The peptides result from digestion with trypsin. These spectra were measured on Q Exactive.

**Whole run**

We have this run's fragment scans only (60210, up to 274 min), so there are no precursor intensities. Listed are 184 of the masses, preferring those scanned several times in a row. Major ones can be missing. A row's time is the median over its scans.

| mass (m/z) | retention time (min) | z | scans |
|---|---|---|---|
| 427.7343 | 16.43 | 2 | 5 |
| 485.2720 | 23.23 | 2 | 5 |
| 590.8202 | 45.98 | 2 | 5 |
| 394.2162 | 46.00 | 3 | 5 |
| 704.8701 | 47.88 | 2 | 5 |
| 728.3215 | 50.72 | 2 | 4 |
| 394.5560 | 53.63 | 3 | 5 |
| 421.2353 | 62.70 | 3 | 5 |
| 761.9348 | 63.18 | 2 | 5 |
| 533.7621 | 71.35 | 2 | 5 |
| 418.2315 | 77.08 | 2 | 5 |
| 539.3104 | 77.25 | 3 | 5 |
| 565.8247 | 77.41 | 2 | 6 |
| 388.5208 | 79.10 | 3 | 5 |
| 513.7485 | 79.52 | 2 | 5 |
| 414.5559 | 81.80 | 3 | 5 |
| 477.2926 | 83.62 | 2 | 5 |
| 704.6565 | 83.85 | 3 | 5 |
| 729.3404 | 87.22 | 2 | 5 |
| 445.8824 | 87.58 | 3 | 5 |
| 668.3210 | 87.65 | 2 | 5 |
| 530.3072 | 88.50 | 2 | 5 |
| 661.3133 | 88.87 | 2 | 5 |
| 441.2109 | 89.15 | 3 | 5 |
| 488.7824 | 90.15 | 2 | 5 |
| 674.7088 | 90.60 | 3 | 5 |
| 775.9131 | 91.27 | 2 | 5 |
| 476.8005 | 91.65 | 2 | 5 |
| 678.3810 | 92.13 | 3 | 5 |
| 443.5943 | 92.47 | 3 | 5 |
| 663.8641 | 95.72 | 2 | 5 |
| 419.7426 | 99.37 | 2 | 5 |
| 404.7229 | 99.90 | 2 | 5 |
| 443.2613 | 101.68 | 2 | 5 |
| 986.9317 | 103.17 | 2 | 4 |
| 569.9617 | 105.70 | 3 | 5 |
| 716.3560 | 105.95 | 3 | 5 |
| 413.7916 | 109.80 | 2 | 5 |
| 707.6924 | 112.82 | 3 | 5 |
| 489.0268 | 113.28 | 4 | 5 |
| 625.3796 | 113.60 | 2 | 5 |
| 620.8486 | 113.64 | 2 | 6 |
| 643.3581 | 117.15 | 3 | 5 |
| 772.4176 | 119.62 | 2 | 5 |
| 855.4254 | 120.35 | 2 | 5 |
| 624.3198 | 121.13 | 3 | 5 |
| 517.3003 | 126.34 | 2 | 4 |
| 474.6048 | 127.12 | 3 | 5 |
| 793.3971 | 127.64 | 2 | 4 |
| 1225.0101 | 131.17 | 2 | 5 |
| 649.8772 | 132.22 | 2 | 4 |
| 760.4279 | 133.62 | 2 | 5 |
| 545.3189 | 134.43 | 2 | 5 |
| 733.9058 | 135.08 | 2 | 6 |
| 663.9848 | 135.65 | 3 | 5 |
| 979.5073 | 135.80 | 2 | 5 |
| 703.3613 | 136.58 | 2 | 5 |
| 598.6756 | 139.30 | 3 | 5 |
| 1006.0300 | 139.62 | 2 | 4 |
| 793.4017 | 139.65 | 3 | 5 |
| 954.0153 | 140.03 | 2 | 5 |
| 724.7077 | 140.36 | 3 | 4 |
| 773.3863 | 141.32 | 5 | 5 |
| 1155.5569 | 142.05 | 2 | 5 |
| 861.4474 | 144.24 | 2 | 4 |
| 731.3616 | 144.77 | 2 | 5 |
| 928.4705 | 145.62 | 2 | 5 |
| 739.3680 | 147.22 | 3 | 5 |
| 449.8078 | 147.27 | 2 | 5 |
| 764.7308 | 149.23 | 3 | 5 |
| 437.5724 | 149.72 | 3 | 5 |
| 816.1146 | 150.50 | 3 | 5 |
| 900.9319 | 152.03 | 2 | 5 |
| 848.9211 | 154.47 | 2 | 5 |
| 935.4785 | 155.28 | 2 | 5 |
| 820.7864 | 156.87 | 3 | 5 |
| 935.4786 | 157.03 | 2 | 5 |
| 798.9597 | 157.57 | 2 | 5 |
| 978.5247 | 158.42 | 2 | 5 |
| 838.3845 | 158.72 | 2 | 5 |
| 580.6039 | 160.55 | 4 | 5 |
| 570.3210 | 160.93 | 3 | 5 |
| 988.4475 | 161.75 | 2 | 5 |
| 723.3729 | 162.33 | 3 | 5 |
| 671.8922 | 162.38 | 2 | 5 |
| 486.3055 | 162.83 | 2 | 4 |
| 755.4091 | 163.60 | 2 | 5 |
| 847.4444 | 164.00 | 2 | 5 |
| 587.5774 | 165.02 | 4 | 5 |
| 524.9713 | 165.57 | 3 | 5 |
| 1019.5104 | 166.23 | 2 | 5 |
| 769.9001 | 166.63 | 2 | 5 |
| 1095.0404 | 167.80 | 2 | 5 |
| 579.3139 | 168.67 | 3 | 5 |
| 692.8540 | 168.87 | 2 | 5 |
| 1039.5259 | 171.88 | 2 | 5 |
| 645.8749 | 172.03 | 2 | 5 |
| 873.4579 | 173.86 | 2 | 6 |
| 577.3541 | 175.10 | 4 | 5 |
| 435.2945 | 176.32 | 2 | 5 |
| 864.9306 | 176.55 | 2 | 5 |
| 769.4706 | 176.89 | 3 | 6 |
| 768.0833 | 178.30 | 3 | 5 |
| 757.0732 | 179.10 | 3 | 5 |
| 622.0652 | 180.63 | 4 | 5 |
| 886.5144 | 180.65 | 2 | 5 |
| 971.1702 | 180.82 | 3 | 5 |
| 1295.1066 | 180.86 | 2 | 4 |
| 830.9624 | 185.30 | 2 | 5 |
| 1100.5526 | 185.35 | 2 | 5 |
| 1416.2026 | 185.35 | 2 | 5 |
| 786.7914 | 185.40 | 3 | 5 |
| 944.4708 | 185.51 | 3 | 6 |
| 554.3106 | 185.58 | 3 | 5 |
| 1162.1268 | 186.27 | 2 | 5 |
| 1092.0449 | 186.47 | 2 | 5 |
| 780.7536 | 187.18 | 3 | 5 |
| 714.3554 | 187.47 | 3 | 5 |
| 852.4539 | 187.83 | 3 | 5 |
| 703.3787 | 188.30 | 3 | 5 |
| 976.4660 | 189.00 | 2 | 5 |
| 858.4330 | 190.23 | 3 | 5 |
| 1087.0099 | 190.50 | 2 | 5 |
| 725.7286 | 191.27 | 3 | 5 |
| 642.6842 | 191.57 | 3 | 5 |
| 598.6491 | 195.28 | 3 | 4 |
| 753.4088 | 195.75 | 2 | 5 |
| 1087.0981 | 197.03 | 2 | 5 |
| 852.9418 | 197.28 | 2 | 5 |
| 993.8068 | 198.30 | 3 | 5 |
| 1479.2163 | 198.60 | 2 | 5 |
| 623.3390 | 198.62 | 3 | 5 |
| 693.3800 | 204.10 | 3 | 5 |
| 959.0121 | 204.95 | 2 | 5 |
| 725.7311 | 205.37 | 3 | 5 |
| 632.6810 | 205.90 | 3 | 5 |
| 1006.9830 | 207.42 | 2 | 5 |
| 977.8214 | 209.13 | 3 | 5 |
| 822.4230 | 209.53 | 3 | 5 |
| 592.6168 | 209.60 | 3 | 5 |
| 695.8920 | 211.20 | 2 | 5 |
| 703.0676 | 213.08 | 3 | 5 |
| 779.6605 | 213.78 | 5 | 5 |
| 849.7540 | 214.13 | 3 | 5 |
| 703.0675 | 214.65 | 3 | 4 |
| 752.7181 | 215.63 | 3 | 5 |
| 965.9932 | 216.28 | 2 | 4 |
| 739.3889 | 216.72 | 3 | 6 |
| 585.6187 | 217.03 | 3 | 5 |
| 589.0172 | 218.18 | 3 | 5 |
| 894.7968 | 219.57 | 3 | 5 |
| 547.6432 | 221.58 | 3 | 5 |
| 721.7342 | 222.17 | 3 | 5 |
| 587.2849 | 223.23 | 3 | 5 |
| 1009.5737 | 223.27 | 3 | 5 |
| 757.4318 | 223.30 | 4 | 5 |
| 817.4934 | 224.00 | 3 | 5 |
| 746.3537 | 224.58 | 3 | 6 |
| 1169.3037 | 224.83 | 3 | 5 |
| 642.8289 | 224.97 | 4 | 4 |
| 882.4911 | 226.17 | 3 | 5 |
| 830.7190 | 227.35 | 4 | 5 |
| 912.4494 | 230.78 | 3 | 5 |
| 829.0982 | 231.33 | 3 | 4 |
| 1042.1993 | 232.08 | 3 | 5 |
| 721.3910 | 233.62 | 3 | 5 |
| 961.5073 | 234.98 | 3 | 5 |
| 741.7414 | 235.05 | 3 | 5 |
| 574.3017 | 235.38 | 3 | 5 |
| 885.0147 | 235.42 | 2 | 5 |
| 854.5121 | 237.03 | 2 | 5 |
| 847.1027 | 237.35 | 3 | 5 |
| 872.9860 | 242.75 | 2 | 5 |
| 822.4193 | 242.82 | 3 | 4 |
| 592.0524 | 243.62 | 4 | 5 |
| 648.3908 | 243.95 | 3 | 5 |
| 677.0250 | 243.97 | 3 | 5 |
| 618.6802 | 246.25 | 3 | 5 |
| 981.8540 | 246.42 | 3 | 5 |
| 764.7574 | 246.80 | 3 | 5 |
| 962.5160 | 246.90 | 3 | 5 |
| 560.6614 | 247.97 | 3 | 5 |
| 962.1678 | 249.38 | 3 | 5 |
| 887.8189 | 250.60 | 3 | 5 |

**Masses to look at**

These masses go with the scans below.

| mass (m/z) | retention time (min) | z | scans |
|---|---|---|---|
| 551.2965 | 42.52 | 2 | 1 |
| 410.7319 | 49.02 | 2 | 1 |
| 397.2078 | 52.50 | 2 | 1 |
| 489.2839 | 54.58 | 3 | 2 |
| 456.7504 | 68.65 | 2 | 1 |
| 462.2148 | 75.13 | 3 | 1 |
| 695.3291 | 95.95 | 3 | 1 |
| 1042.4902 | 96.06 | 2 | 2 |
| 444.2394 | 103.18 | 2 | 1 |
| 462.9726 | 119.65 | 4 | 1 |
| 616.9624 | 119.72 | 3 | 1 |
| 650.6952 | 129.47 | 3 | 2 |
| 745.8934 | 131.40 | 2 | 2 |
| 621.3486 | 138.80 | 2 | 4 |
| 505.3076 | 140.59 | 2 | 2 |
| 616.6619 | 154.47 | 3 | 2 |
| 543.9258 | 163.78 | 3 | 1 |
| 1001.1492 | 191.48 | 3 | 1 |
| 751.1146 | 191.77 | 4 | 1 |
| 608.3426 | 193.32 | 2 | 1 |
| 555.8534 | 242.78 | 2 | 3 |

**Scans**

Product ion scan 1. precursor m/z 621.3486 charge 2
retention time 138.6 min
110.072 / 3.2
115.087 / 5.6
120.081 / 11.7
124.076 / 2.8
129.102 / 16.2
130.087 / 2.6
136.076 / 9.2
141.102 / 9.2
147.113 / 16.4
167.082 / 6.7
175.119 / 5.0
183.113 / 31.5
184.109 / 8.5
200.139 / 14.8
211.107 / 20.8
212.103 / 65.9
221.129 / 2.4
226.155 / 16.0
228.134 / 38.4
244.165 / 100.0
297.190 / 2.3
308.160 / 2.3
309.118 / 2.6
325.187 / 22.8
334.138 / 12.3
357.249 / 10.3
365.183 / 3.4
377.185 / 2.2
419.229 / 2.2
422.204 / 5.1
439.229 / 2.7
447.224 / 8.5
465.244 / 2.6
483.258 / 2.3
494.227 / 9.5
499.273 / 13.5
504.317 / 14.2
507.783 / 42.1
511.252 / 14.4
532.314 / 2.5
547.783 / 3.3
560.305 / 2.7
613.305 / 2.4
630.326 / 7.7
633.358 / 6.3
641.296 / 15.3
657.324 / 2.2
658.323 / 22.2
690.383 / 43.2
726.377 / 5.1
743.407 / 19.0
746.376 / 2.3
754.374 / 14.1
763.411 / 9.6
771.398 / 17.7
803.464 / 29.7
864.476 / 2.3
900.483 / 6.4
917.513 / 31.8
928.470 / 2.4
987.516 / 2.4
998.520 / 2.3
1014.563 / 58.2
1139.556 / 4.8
Candidates:
  INPNLGEFLPK 99%
Interpreted peaks: 120.08: F immonium, 129.10: y1-H2O, 130.09: y1-NH3, 147.11: y1, 184.11: NP-CO internal, 200.14: a2, 211.11: b2-NH3, 212.10: NP internal, 226.16: y2-H2O, 228.13: b2, 244.17: y2, 297.19: a3, 308.16: b3-NH3, 325.19: b3, 334.14: GEF internal, 357.25: y3, 422.20: b4-NH3, 439.23: b4, 447.22: LGEF internal, 499.27: y9-NH3²⁺, 504.32: y4, 507.78: y9²⁺, 511.25: PNLGE internal, 633.36: y5, 658.32: PNLGEF internal, 690.38: y6, 803.46: y7, 900.48: y8-NH3, 917.51: y8, 998.52: b9, 1014.56: y9

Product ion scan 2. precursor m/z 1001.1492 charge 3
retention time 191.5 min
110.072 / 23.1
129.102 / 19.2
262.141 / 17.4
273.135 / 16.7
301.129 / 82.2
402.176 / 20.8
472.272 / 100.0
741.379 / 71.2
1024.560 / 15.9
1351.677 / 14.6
Candidates:
  YHTQGQAFC[+57.0215]LSVFDHWAIVPGDPLDK 60%
Interpreted peaks: 110.07: H immonium, 129.10: y1-H2O, 262.14: y2, 273.14: a2, 301.13: b2, 402.18: b3, 472.27: y4, 741.38: y7, 1024.56: y10

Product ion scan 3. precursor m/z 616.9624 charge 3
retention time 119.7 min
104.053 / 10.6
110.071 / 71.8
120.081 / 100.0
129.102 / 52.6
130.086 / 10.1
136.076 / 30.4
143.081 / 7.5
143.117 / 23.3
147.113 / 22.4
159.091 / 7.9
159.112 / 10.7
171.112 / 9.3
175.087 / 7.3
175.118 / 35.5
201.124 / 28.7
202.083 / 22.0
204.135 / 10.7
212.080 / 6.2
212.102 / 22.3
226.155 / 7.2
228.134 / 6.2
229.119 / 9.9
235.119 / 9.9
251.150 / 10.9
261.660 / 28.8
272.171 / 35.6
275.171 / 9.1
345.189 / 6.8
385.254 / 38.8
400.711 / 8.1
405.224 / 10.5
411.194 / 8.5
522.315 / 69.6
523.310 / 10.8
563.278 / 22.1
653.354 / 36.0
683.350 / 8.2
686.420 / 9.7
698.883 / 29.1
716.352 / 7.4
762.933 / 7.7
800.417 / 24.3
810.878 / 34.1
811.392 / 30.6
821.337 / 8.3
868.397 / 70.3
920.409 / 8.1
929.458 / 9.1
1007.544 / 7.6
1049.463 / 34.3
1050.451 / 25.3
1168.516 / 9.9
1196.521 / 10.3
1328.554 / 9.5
Candidates:
  IDGDREYAEFMHLPR 99%
Interpreted peaks: 104.05: M immonium, 110.07: H immonium, 120.08: F immonium, 136.08: Y immonium, 175.12: y1, 201.12: a2, 229.12: b2, 251.15: HL internal, 261.66: y4²⁺, 272.17: y2, 385.25: y3, 400.71: y6²⁺, 522.32: y4, 653.35: y5, 716.35: y11-NH3²⁺, 800.42: y6, 810.88: y13²⁺, 868.40: y14²⁺, 920.41: b8, 929.46: y7, 1049.46: b9, 1196.52: b10

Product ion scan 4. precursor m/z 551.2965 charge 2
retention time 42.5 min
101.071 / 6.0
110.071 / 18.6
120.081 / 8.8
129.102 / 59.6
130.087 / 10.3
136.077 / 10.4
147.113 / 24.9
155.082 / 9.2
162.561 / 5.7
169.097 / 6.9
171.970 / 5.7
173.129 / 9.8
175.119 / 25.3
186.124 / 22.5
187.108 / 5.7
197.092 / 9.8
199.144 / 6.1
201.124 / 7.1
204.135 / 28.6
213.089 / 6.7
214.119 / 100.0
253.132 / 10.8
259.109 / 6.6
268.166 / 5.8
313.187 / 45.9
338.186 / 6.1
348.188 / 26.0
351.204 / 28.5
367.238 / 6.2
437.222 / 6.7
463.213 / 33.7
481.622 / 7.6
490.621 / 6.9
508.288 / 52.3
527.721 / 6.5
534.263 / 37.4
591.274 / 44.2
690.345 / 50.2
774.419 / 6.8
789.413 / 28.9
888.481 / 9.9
Candidates:
  VNVVVGAN[+0.9840]GSGK 99%
Interpreted peaks: 129.10: y1-H2O, 130.09: y1-NH3, 147.11: y1, 186.12: a2, 187.11: y2-NH3, 197.09: b2-NH3, 199.14: VV internal, 204.14: y2, 214.12: b2, 313.19: b3, 348.19: y4, 463.21: y5, 591.27: y7, 690.35: y8, 789.41: y9, 888.48: y10

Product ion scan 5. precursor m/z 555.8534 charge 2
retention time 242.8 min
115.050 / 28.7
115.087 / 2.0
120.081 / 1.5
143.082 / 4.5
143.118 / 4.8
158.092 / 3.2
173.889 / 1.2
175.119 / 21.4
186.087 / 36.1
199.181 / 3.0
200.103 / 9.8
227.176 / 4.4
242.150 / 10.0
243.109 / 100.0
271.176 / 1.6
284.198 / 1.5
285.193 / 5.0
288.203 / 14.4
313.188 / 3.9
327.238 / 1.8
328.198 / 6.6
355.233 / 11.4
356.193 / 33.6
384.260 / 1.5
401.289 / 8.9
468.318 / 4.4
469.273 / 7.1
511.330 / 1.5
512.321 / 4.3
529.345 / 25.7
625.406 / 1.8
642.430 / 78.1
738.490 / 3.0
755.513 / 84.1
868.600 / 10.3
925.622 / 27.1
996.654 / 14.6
Candidates:
  GGLGAAVLALLR 90%
Interpreted peaks: 115.05: b2, 158.09: y1-NH3, 175.12: y1, 200.10: GAA internal, 242.15: LGA internal, 271.18: y2-NH3, 284.20: AVL internal, 288.20: y2, 313.19: LGAA internal, 328.20: a5, 355.23: AAVL internal, 356.19: b5, 384.26: y3-NH3, 401.29: y3, 738.49: y7-NH3, 755.51: y7, 996.65: y10

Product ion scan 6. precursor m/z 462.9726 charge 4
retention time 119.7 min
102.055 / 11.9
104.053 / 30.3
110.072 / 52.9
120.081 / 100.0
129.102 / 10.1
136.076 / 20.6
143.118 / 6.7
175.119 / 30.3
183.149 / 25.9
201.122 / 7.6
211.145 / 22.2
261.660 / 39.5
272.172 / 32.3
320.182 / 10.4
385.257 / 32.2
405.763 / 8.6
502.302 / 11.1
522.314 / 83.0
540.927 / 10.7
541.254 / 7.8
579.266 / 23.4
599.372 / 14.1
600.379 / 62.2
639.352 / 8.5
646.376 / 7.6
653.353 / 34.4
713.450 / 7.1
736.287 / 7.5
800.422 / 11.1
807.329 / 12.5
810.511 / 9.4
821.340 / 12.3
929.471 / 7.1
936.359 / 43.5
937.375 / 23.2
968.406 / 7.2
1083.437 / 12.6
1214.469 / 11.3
The same neutral mass as scan 3, in a different charge state and at about the same time. Recurring here: that scan's y1, y2, y3, y4, y4²⁺, y5, y6 and y7.
Candidates:
  IDGDREYAEFMHLPR 99%
Interpreted peaks: 102.06: E immonium, 104.05: M immonium, 110.07: H immonium, 120.08: F immonium, 136.08: Y immonium, 175.12: y1, 183.15: LP-CO internal, 201.12: a2, 211.15: LP internal, 261.66: y4²⁺, 272.17: y2, 385.26: y3, 522.31: y4, 540.93: y13³⁺, 579.27: y14³⁺, 653.35: y5, 800.42: y6, 929.47: y7

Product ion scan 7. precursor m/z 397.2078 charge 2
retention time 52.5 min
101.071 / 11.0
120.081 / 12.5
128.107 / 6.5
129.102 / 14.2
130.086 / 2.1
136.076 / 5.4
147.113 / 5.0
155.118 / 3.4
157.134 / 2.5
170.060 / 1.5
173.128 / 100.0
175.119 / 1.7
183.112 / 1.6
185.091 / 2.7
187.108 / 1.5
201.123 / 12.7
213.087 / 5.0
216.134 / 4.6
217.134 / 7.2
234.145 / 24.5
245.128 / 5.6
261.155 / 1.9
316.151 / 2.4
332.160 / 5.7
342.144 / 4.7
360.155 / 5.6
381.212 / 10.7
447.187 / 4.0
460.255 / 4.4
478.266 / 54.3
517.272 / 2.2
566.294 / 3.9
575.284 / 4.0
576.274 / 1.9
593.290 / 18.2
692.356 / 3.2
Candidates:
  TVDPFSK 98%
Interpreted peaks: 120.08: F immonium, 129.10: y1-H2O, 130.09: y1-NH3, 147.11: y1, 173.13: a2, 183.11: b2-H2O, 185.09: DP-CO internal, 201.12: b2, 213.09: DP internal, 216.13: y2-H2O, 217.13: PF-CO internal, 234.15: y2, 245.13: PF internal, 316.15: b3, 332.16: PFS internal, 360.16: DPF internal, 381.21: y3, 447.19: DPFS internal, 460.26: y4-H2O, 478.27: y4, 575.28: y5-H2O, 593.29: y5, 692.36: y6

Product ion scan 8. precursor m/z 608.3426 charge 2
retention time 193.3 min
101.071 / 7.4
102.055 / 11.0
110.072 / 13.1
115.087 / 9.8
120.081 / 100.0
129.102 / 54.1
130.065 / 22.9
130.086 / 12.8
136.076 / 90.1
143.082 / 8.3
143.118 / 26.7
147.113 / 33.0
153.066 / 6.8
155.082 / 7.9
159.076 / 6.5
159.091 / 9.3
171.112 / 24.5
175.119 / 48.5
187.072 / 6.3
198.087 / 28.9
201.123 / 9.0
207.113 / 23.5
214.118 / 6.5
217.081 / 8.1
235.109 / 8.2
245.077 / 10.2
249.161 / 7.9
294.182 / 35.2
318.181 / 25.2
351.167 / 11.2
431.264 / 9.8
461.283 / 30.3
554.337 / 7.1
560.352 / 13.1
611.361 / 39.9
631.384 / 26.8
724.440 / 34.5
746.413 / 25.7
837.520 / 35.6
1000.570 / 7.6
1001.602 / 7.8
Candidates:
  GSAYLIGFLFK 99%
Interpreted peaks: 120.08: F immonium, 129.10: y1-H2O, 130.09: y1-NH3, 136.08: Y immonium, 143.12: IG-CO internal, 147.11: y1, 159.08: SA internal, 171.11: IG internal, 198.09: b3-H2O, 207.11: AY-CO internal, 235.11: AY internal, 294.18: y2, 318.18: IGF internal, 431.26: LIGF internal, 554.34: y4, 611.36: y5, 724.44: y6, 837.52: y7, 1000.57: y8

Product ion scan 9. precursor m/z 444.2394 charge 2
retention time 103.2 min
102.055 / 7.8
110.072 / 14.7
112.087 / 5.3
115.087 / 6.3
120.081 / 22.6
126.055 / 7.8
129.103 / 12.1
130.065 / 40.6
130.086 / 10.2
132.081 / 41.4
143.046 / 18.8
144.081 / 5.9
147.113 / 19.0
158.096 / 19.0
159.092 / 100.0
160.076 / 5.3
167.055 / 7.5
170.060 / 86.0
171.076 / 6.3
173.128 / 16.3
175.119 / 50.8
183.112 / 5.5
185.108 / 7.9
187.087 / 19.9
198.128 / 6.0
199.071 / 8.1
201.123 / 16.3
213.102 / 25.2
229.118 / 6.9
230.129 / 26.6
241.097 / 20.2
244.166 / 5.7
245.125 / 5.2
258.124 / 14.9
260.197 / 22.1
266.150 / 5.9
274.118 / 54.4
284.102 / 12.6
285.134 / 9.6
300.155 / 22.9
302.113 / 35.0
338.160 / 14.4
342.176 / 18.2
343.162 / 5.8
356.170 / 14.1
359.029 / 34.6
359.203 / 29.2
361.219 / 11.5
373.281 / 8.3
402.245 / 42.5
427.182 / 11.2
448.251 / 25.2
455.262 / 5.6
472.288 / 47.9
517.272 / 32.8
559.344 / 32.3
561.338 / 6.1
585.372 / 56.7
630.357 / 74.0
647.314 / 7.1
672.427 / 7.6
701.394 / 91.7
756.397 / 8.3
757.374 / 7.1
Candidates:
  WALDNLR 99%
Interpreted peaks: 112.09: R-NH3 immonium, 159.09: W immonium, 175.12: y1, 230.13: a2, 258.12: b2, 300.16: ALD internal, 343.16: LDN internal, 402.25: y3, 517.27: y4, 630.36: y5, 701.39: y6

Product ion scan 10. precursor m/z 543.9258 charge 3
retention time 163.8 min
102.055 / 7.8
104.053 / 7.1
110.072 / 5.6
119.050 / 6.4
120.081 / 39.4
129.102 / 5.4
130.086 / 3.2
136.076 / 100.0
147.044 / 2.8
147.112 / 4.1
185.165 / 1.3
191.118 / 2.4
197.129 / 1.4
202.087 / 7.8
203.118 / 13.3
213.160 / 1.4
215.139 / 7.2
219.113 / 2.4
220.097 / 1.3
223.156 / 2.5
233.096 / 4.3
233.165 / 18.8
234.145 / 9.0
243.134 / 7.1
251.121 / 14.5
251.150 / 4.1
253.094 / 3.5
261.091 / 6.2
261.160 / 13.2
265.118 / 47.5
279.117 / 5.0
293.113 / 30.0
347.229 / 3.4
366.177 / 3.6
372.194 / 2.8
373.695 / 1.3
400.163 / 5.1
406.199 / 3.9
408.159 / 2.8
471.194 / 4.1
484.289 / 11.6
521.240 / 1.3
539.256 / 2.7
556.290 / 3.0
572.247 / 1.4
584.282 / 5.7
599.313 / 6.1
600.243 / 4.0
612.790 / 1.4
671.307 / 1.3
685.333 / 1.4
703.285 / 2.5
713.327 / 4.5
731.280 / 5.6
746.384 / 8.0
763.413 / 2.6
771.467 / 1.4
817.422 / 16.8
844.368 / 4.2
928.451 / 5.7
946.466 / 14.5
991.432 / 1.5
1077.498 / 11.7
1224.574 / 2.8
Candidates:
  YELFMEAFDHISK 99%
Interpreted peaks: 102.06: E immonium, 104.05: M immonium, 110.07: H immonium, 120.08: F immonium, 129.10: y1-H2O, 130.09: y1-NH3, 136.08: Y immonium, 147.11: y1, 191.12: AF-CO internal, 215.14: EL-CO internal, 219.11: AF internal, 223.16: HI-CO internal, 233.10: ME-CO internal, 233.17: LF-CO internal, 234.15: y2, 243.13: EL internal, 251.12: FM-CO internal, 251.15: HI internal, 253.09: DH internal, 261.09: ME internal, 261.16: LF internal, 265.12: a2, 279.12: FM internal, 293.11: b2, 347.23: y3, 366.18: DHI internal, 373.70: y6²⁺, 400.16: FDH internal, 406.20: b3, 408.16: FME internal, 484.29: y4, 521.24: ELFM internal, 539.26: y9²⁺, 599.31: y5, 612.79: y10²⁺, 746.38: y6, 817.42: y7, 928.45: y8-H2O, 946.47: y8, 1077.50: y9, 1224.57: y10

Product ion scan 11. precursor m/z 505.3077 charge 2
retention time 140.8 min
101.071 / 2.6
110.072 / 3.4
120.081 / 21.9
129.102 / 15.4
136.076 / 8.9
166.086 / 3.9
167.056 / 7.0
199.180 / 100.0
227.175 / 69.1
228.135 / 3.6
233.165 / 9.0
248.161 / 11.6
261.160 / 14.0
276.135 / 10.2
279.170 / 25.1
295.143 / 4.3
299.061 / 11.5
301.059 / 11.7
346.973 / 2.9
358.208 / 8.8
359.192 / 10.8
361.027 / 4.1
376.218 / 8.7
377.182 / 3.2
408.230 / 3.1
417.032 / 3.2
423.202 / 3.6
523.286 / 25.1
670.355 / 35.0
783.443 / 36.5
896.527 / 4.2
Candidates:
  ILIFFQTK 99%
Interpreted peaks: 101.07: Q immonium, 120.08: F immonium, 129.10: y1-H2O, 199.18: a2, 227.18: b2, 233.17: IF-CO internal, 248.16: y2, 261.16: IF internal, 276.14: FQ internal, 295.14: FF internal, 358.21: y3-H2O, 359.19: y3-NH3, 376.22: y3, 377.18: FQT internal, 408.23: IFF internal, 423.20: FFQ internal, 523.29: y4, 670.36: y5, 783.44: y6, 896.53: y7

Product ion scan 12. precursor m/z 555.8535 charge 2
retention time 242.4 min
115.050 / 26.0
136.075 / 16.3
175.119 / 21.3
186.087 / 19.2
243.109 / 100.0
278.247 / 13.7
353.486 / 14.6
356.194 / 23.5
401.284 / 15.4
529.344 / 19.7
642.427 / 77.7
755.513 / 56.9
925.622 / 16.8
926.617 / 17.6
The same precursor as scan 5 and at about the same time. Recurring here: scan 5's b2, b5, y1, y3 and y7.
Candidates:
  GGLGAAVLALLR 90%
Interpreted peaks: 115.05: b2, 175.12: y1, 356.19: b5, 401.28: y3, 755.51: y7

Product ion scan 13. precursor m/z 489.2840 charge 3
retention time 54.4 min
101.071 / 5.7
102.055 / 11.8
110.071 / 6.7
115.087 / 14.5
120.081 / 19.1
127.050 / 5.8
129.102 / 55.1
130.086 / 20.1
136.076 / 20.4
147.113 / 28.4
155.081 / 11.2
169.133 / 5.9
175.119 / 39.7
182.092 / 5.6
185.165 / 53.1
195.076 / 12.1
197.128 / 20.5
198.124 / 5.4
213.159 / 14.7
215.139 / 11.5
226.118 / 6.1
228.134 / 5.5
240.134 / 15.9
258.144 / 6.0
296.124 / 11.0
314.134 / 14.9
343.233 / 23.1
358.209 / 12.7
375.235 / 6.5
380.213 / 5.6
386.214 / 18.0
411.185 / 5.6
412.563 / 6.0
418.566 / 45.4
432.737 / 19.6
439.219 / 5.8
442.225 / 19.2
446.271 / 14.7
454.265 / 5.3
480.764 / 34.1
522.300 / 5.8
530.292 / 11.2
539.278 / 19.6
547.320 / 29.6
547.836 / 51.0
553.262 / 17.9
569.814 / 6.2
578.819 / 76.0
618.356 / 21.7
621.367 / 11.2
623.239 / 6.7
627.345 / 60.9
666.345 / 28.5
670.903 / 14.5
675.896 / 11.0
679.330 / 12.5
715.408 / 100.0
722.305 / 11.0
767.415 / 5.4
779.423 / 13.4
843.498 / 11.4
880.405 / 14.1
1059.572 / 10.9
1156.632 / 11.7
Candidates:
  IVPPSEKPATASLR 99%
Interpreted peaks: 102.06: E immonium, 175.12: y1, 185.17: a2, 213.16: b2, 296.12: PSE-H2O internal, 314.13: PSE internal, 358.21: y7²⁺, 375.24: y3, 386.21: y11³⁺, 411.19: PPSE internal, 418.57: y12³⁺, 442.23: PSEK internal, 446.27: y4, 530.29: y10²⁺, 539.28: PPSEK internal, 547.32: y5, 569.81: y11-H2O²⁺, 578.82: y11²⁺, 618.36: y6, 627.35: y12²⁺, 715.41: y7, 843.50: y8, 1059.57: y10, 1156.63: y11

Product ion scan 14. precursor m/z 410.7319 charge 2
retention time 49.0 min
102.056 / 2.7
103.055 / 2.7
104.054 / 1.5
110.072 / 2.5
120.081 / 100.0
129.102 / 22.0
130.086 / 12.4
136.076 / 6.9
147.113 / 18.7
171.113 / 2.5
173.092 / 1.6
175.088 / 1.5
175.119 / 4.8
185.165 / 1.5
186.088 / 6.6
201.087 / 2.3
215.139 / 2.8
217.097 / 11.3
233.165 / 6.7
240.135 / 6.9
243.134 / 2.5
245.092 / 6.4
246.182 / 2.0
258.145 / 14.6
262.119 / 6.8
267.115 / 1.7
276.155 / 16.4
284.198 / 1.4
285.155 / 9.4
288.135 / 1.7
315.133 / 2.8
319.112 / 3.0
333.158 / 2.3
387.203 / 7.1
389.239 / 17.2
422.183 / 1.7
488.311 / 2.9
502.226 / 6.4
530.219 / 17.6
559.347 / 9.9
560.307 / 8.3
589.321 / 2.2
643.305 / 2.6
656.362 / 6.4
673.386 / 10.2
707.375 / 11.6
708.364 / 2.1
Candidates:
  FNAVIEK 99%
Interpreted peaks: 102.06: E immonium, 120.08: F immonium, 129.10: y1-H2O, 130.09: y1-NH3, 147.11: y1, 171.11: AV internal, 186.09: NA internal, 215.14: IE-CO internal, 243.13: IE internal, 245.09: b2-NH3, 258.15: y2-H2O, 262.12: b2, 276.16: y2, 284.20: AVI internal, 285.16: NAV internal, 333.16: b3, 389.24: y3, 488.31: y4, 559.35: y5, 656.36: y6-NH3, 673.39: y6

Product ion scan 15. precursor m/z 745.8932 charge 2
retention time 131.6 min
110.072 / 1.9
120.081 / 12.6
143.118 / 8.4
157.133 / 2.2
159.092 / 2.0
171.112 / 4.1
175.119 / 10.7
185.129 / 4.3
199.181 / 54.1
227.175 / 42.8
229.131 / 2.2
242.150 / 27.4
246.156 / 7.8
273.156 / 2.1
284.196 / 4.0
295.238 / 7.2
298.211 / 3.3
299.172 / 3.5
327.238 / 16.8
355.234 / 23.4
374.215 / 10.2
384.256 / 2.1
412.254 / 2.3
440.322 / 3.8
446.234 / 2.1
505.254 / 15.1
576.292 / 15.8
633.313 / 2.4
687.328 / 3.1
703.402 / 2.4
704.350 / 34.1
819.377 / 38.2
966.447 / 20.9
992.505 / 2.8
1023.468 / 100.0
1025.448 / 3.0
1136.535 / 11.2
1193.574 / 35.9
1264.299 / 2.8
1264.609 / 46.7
Candidates:
  ILAGLGFDQAMQAR 99%
Interpreted peaks: 120.08: F immonium, 143.12: GL-CO internal, 157.13: LA-CO internal, 171.11: GL internal, 175.12: y1, 185.13: LA internal, 199.18: a2, 227.18: b2, 229.13: y2-NH3, 242.15: LAG internal, 246.16: y2, 298.21: b3, 299.17: AGLG internal, 327.24: a4, 355.23: b4, 374.22: y3, 505.25: y4, 576.29: y5, 687.33: y6-NH3, 704.35: y6, 819.38: y7, 966.45: y8, 1023.47: y9, 1193.57: y11, 1264.61: y12

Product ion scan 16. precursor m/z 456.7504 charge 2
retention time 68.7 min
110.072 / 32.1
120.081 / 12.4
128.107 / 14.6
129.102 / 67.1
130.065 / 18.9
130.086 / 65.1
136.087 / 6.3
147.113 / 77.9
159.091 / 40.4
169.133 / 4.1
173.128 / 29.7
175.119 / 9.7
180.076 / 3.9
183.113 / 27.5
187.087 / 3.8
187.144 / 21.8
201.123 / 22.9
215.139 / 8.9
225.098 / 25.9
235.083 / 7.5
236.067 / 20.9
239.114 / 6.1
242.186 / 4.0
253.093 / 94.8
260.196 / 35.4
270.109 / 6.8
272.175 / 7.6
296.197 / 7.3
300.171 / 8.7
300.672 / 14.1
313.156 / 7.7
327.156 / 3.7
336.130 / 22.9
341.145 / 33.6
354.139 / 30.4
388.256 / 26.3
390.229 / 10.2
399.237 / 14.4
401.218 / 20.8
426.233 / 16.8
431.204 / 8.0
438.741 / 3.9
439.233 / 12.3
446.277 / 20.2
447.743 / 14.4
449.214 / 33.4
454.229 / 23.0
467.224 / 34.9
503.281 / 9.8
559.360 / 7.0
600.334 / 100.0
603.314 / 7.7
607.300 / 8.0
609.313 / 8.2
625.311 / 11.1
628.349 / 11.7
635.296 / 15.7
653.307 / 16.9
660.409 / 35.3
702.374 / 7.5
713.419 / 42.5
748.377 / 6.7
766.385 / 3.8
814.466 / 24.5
Candidates:
  DHTLWLK 99%
Interpreted peaks: 110.07: H immonium, 129.10: y1-H2O, 130.09: y1-NH3, 147.11: y1, 159.09: W immonium, 187.14: TL-CO internal, 215.14: TL internal, 225.10: a2, 235.08: b2-H2O, 239.11: HT internal, 242.19: y2-H2O, 253.09: b2, 260.20: y2, 272.18: LW-CO internal, 300.17: LW internal, 327.16: b5²⁺, 336.13: b3-H2O, 354.14: b3, 390.23: y6-H2O²⁺, 399.24: y6²⁺, 401.22: TLW internal, 439.23: a4, 446.28: y3, 447.74: p-H2O²⁺, 449.21: b4-H2O, 467.22: b4, 559.36: y4, 625.31: a5, 635.30: b5-H2O, 653.31: b5, 660.41: y5, 748.38: b6-H2O, 766.39: b6

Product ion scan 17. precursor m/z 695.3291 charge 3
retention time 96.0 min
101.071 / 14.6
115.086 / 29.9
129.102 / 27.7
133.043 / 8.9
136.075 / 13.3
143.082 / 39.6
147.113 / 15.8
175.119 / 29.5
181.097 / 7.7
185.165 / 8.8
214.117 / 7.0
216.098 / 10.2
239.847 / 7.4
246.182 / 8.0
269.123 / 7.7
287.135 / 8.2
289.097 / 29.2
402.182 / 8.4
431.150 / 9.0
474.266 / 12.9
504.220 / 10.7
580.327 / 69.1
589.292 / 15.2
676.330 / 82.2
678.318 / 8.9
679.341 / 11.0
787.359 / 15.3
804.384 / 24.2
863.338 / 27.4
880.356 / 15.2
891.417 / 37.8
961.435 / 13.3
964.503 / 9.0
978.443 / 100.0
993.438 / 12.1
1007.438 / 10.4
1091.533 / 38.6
Candidates:
  AAANTYC[+57.0215]QLLSSQSDNNVK 99%
Interpreted peaks: 101.07: Q immonium, 115.09: a2, 129.10: y1-H2O, 133.04: C(cam) immonium, 136.08: Y immonium, 143.08: b2, 147.11: y1, 214.12: b3, 216.10: NT internal, 246.18: y2, 269.12: ANT-H2O internal, 287.14: ANT internal, 289.10: C[+57.0215]Q internal, 402.18: C[+57.0215]QL internal, 431.15: SDNN internal, 474.27: y4, 589.29: y5, 676.33: y6, 787.36: y7-NH3, 804.38: y7, 863.34: b8-NH3, 880.36: b8, 891.42: y8, 961.44: y9-NH3, 978.44: y9, 993.44: b9, 1091.53: y10

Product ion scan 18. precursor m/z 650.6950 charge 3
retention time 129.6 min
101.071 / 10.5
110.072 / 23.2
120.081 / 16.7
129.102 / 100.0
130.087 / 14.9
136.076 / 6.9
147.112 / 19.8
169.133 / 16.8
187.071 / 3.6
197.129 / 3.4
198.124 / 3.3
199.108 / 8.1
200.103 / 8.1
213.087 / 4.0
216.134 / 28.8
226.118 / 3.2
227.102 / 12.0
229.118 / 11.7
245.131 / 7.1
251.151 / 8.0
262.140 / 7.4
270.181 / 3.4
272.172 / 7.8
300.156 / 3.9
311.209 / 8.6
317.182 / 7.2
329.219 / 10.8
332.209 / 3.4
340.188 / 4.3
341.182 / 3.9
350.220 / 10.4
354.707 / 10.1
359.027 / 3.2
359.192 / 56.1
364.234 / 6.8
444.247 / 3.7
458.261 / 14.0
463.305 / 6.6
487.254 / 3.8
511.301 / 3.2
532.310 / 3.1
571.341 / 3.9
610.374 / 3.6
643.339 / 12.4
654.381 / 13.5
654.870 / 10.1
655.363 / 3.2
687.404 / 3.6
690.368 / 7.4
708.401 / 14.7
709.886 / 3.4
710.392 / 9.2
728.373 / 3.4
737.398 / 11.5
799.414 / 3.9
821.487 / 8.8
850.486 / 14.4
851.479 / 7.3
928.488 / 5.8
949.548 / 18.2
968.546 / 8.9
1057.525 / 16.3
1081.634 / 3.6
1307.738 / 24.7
Candidates:
  SKLDAQPELFIHIVPDK 99%
Interpreted peaks: 101.07: Q immonium, 110.07: H immonium, 120.08: F immonium, 129.10: y1-H2O, 130.09: y1-NH3, 147.11: y1, 169.13: VP-CO internal, 187.07: DA internal, 197.13: VP internal, 198.12: b2-H2O, 199.11: b2-NH3, 200.10: AQ internal, 213.09: PD internal, 216.13: b2, 226.12: QP internal, 227.10: PE internal, 229.12: LD internal, 251.15: IH internal, 262.14: y2, 300.16: LDA internal, 311.21: b3-H2O, 329.22: b3, 340.19: PEL internal, 341.18: y3-H2O, 350.22: HIV internal, 354.71: y6²⁺, 359.19: y3, 364.23: IHI internal, 444.25: b4, 458.26: y4, 463.31: IHIV internal, 487.25: PELF internal, 511.30: LFIH internal, 532.31: y9-H2O²⁺, 571.34: y5, 643.34: b6, 654.38: y11²⁺, 690.37: b12²⁺, 708.40: y6, 709.89: y12-NH3²⁺, 737.40: PELFIH internal, 821.49: y7, 968.55: y8, 1081.63: y9, 1307.74: y11

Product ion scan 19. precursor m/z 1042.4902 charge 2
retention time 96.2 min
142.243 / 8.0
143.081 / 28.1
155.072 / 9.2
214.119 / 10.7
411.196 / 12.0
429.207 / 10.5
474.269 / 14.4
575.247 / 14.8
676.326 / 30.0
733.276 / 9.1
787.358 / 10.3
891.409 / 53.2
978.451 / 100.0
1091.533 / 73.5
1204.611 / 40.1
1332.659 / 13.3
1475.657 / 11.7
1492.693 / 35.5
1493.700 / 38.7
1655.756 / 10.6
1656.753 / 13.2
The same neutral mass as scan 17, in a different charge state and at about the same time. Shared peaks include scan 17's b2, b3, y4, y6, y8, y9 and y10.
Candidates:
  AAANTYC[+57.0215]QLLSSQSDNNVK 99%
Interpreted peaks: 143.08: b2, 214.12: b3, 411.20: b5-H2O, 429.21: b5, 474.27: y4, 575.25: b6-NH3, 676.33: y6, 787.36: y7-NH3, 891.41: y8, 978.45: y9, 1091.53: y10, 1204.61: y11, 1332.66: y12, 1475.66: y13-NH3, 1492.69: y13, 1493.70: y13 iso1, 1655.76: y14, 1656.75: y14 iso1

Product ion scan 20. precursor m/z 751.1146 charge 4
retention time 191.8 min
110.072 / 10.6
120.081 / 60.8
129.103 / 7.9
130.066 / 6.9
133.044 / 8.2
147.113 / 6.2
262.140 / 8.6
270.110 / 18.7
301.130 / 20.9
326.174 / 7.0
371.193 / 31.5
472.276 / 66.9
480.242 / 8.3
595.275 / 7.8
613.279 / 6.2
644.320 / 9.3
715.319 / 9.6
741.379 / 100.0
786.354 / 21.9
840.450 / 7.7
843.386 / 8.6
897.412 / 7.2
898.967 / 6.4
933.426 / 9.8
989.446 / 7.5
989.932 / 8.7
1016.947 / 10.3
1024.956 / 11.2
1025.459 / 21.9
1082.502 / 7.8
Candidates:
  YHTQGQAFC[+57.0215]LSVFDHWAIVPGDPLDK 90%
Interpreted peaks: 110.07: H immonium, 120.08: F immonium, 129.10: y1-H2O, 133.04: C(cam) immonium, 147.11: y1, 262.14: y2, 270.11: PGD internal, 301.13: b2, 326.17: DPL internal, 371.19: y7²⁺, 472.28: y4, 595.28: PGDPLD internal, 644.32: y6, 715.32: b6, 741.38: y7, 786.35: b7, 840.45: y8, 933.43: b8, 989.45: b16²⁺, 1024.96: b17²⁺, 1025.46: b17²⁺ iso1

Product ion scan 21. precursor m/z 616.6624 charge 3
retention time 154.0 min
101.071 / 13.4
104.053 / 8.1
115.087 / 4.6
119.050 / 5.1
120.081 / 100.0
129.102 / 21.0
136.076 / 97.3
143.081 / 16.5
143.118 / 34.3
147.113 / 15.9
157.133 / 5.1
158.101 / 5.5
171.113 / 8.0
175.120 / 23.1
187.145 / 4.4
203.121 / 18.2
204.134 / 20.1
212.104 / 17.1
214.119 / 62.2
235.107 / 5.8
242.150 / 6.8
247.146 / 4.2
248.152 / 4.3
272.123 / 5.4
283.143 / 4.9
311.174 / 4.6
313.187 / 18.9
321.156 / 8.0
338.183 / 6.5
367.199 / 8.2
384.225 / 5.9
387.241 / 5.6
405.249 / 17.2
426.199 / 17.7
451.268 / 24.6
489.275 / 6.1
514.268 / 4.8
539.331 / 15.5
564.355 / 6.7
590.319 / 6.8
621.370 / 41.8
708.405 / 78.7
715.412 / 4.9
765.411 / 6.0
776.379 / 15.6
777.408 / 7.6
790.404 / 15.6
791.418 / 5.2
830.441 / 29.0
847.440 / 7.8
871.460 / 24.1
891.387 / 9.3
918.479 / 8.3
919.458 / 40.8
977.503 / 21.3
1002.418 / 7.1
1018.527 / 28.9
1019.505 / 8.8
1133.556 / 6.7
Candidates:
  KLYPNVDFYSGLIYR 99%
Interpreted peaks: 120.08: F immonium, 136.08: Y immonium, 143.12: GL-CO internal, 171.11: GL internal, 175.12: y1, 212.10: PN internal, 214.12: NV internal, 311.17: PNV internal, 321.16: y2-NH3, 338.18: y2, 387.24: b3-H2O, 405.25: b3, 426.20: PNVD internal, 451.27: y3, 564.36: y4, 621.37: y5, 708.41: y6, 715.41: b6, 830.44: b7, 871.46: y7, 977.50: b8, 1018.53: y8, 1133.56: y9

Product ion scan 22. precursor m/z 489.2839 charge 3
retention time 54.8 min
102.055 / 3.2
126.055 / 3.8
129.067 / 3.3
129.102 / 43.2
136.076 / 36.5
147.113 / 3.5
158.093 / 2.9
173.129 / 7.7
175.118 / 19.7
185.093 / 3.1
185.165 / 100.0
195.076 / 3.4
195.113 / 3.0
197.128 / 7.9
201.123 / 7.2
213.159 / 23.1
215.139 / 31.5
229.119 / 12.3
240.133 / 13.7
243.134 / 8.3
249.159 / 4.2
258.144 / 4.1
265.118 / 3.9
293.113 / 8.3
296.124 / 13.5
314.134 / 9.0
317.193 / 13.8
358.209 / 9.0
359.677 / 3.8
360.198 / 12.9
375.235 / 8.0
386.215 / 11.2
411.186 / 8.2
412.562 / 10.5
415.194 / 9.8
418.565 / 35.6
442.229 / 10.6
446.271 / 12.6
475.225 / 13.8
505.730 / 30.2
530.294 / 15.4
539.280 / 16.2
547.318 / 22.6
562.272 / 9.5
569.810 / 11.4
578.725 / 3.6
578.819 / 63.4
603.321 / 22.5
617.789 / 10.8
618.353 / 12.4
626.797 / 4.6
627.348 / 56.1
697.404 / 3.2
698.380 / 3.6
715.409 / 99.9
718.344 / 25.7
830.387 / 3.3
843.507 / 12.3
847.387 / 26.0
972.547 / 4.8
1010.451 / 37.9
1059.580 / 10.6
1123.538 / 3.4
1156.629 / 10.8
Same precursor as scan 13 and at about the same time. Recurring here: scan 13's y8, y10, y10²⁺, y11, y11²⁺, y11³⁺, y12²⁺ and y12³⁺.
Candidates:
  IVPPSEKPATASLR 99%
Interpreted peaks: 102.06: E immonium, 158.09: y1-NH3, 173.13: SL-CO internal, 175.12: y1, 185.09: PS internal, 185.17: a2, 195.11: PP internal, 197.13: VP internal, 201.12: SL internal, 213.16: b2, 240.13: EK-H2O internal, 258.14: EK internal, 296.12: PSE-H2O internal, 314.13: PSE internal, 358.21: y7²⁺, 375.24: y3, 386.22: y11³⁺, 411.19: PPSE internal, 418.57: y12³⁺, 442.23: PSEK internal, 446.27: y4, 530.29: y10²⁺, 539.28: PPSEK internal, 547.32: y5, 569.81: y11-H2O²⁺, 578.82: y11²⁺, 618.35: y6, 627.35: y12²⁺, 697.40: y7-H2O, 698.38: y7-NH3, 715.41: y7, 843.51: y8, 972.55: y9, 1059.58: y10, 1156.63: y11

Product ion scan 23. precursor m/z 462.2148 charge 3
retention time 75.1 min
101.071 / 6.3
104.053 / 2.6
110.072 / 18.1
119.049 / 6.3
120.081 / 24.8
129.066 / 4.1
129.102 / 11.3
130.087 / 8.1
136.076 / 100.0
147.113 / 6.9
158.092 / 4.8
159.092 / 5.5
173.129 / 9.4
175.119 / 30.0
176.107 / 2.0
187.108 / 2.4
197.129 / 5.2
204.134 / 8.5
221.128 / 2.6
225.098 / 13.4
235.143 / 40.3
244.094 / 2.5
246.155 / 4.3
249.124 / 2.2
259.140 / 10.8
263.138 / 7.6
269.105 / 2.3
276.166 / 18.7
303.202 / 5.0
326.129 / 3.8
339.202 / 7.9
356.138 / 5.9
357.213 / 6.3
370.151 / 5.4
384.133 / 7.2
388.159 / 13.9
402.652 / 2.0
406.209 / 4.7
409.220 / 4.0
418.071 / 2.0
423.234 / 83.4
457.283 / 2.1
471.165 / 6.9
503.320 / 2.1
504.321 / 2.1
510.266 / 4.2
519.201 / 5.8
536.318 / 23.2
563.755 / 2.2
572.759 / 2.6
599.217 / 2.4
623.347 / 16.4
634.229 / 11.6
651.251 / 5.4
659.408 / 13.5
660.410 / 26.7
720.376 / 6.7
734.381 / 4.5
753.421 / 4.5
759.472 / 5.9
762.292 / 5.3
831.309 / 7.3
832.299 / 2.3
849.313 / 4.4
Candidates:
  YSHMDQSLFTR 99%
Interpreted peaks: 101.07: Q immonium, 104.05: M immonium, 110.07: H immonium, 120.08: F immonium, 136.08: Y immonium, 158.09: y1-NH3, 175.12: y1, 221.13: FT-CO internal, 225.10: SH internal, 244.09: DQ internal, 249.12: FT internal, 259.14: y2-NH3, 269.11: HM internal, 276.17: y2, 356.14: SHM internal, 370.15: b3-H2O, 384.13: HMD internal, 388.16: b3, 406.21: y3-NH3, 423.23: y3, 471.17: SHMD internal, 519.20: b4, 536.32: y4, 623.35: y5, 634.23: b5, 734.38: y6-NH3, 762.29: b6, 831.31: b7-H2O, 832.30: b7-NH3, 849.31: b7

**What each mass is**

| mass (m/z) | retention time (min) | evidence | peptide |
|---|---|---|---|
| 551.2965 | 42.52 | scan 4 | VNVVVGAN[+0.9840]GSGK |
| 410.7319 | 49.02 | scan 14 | FNAVIEK |
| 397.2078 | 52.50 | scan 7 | TVDPFSK |
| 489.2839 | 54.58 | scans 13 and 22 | IVPPSEKPATASLR |
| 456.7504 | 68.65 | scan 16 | DHTLWLK |
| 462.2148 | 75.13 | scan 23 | YSHMDQSLFTR |
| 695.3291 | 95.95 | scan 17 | AAANTYC[+57.0215]QLLSSQSDNNVK |
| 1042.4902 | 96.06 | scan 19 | AAANTYC[+57.0215]QLLSSQSDNNVK |
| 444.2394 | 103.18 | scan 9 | WALDNLR |
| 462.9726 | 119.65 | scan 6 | IDGDREYAEFMHLPR |
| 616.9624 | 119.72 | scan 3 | IDGDREYAEFMHLPR |
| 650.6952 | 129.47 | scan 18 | SKLDAQPELFIHIVPDK |
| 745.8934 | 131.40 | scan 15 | ILAGLGFDQAMQAR |
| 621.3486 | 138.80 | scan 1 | INPNLGEFLPK |
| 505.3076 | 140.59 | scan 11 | ILIFFQTK |
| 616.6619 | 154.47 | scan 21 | KLYPNVDFYSGLIYR |
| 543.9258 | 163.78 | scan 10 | YELFMEAFDHISK |
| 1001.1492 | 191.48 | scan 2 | YHTQGQAFC[+57.0215]LSVFDHWAIVPGDPLDK (uncertain) |
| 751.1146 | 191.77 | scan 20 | YHTQGQAFC[+57.0215]LSVFDHWAIVPGDPLDK |
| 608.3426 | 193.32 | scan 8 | GSAYLIGFLFK |
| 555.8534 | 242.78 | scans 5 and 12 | GGLGAAVLALLR |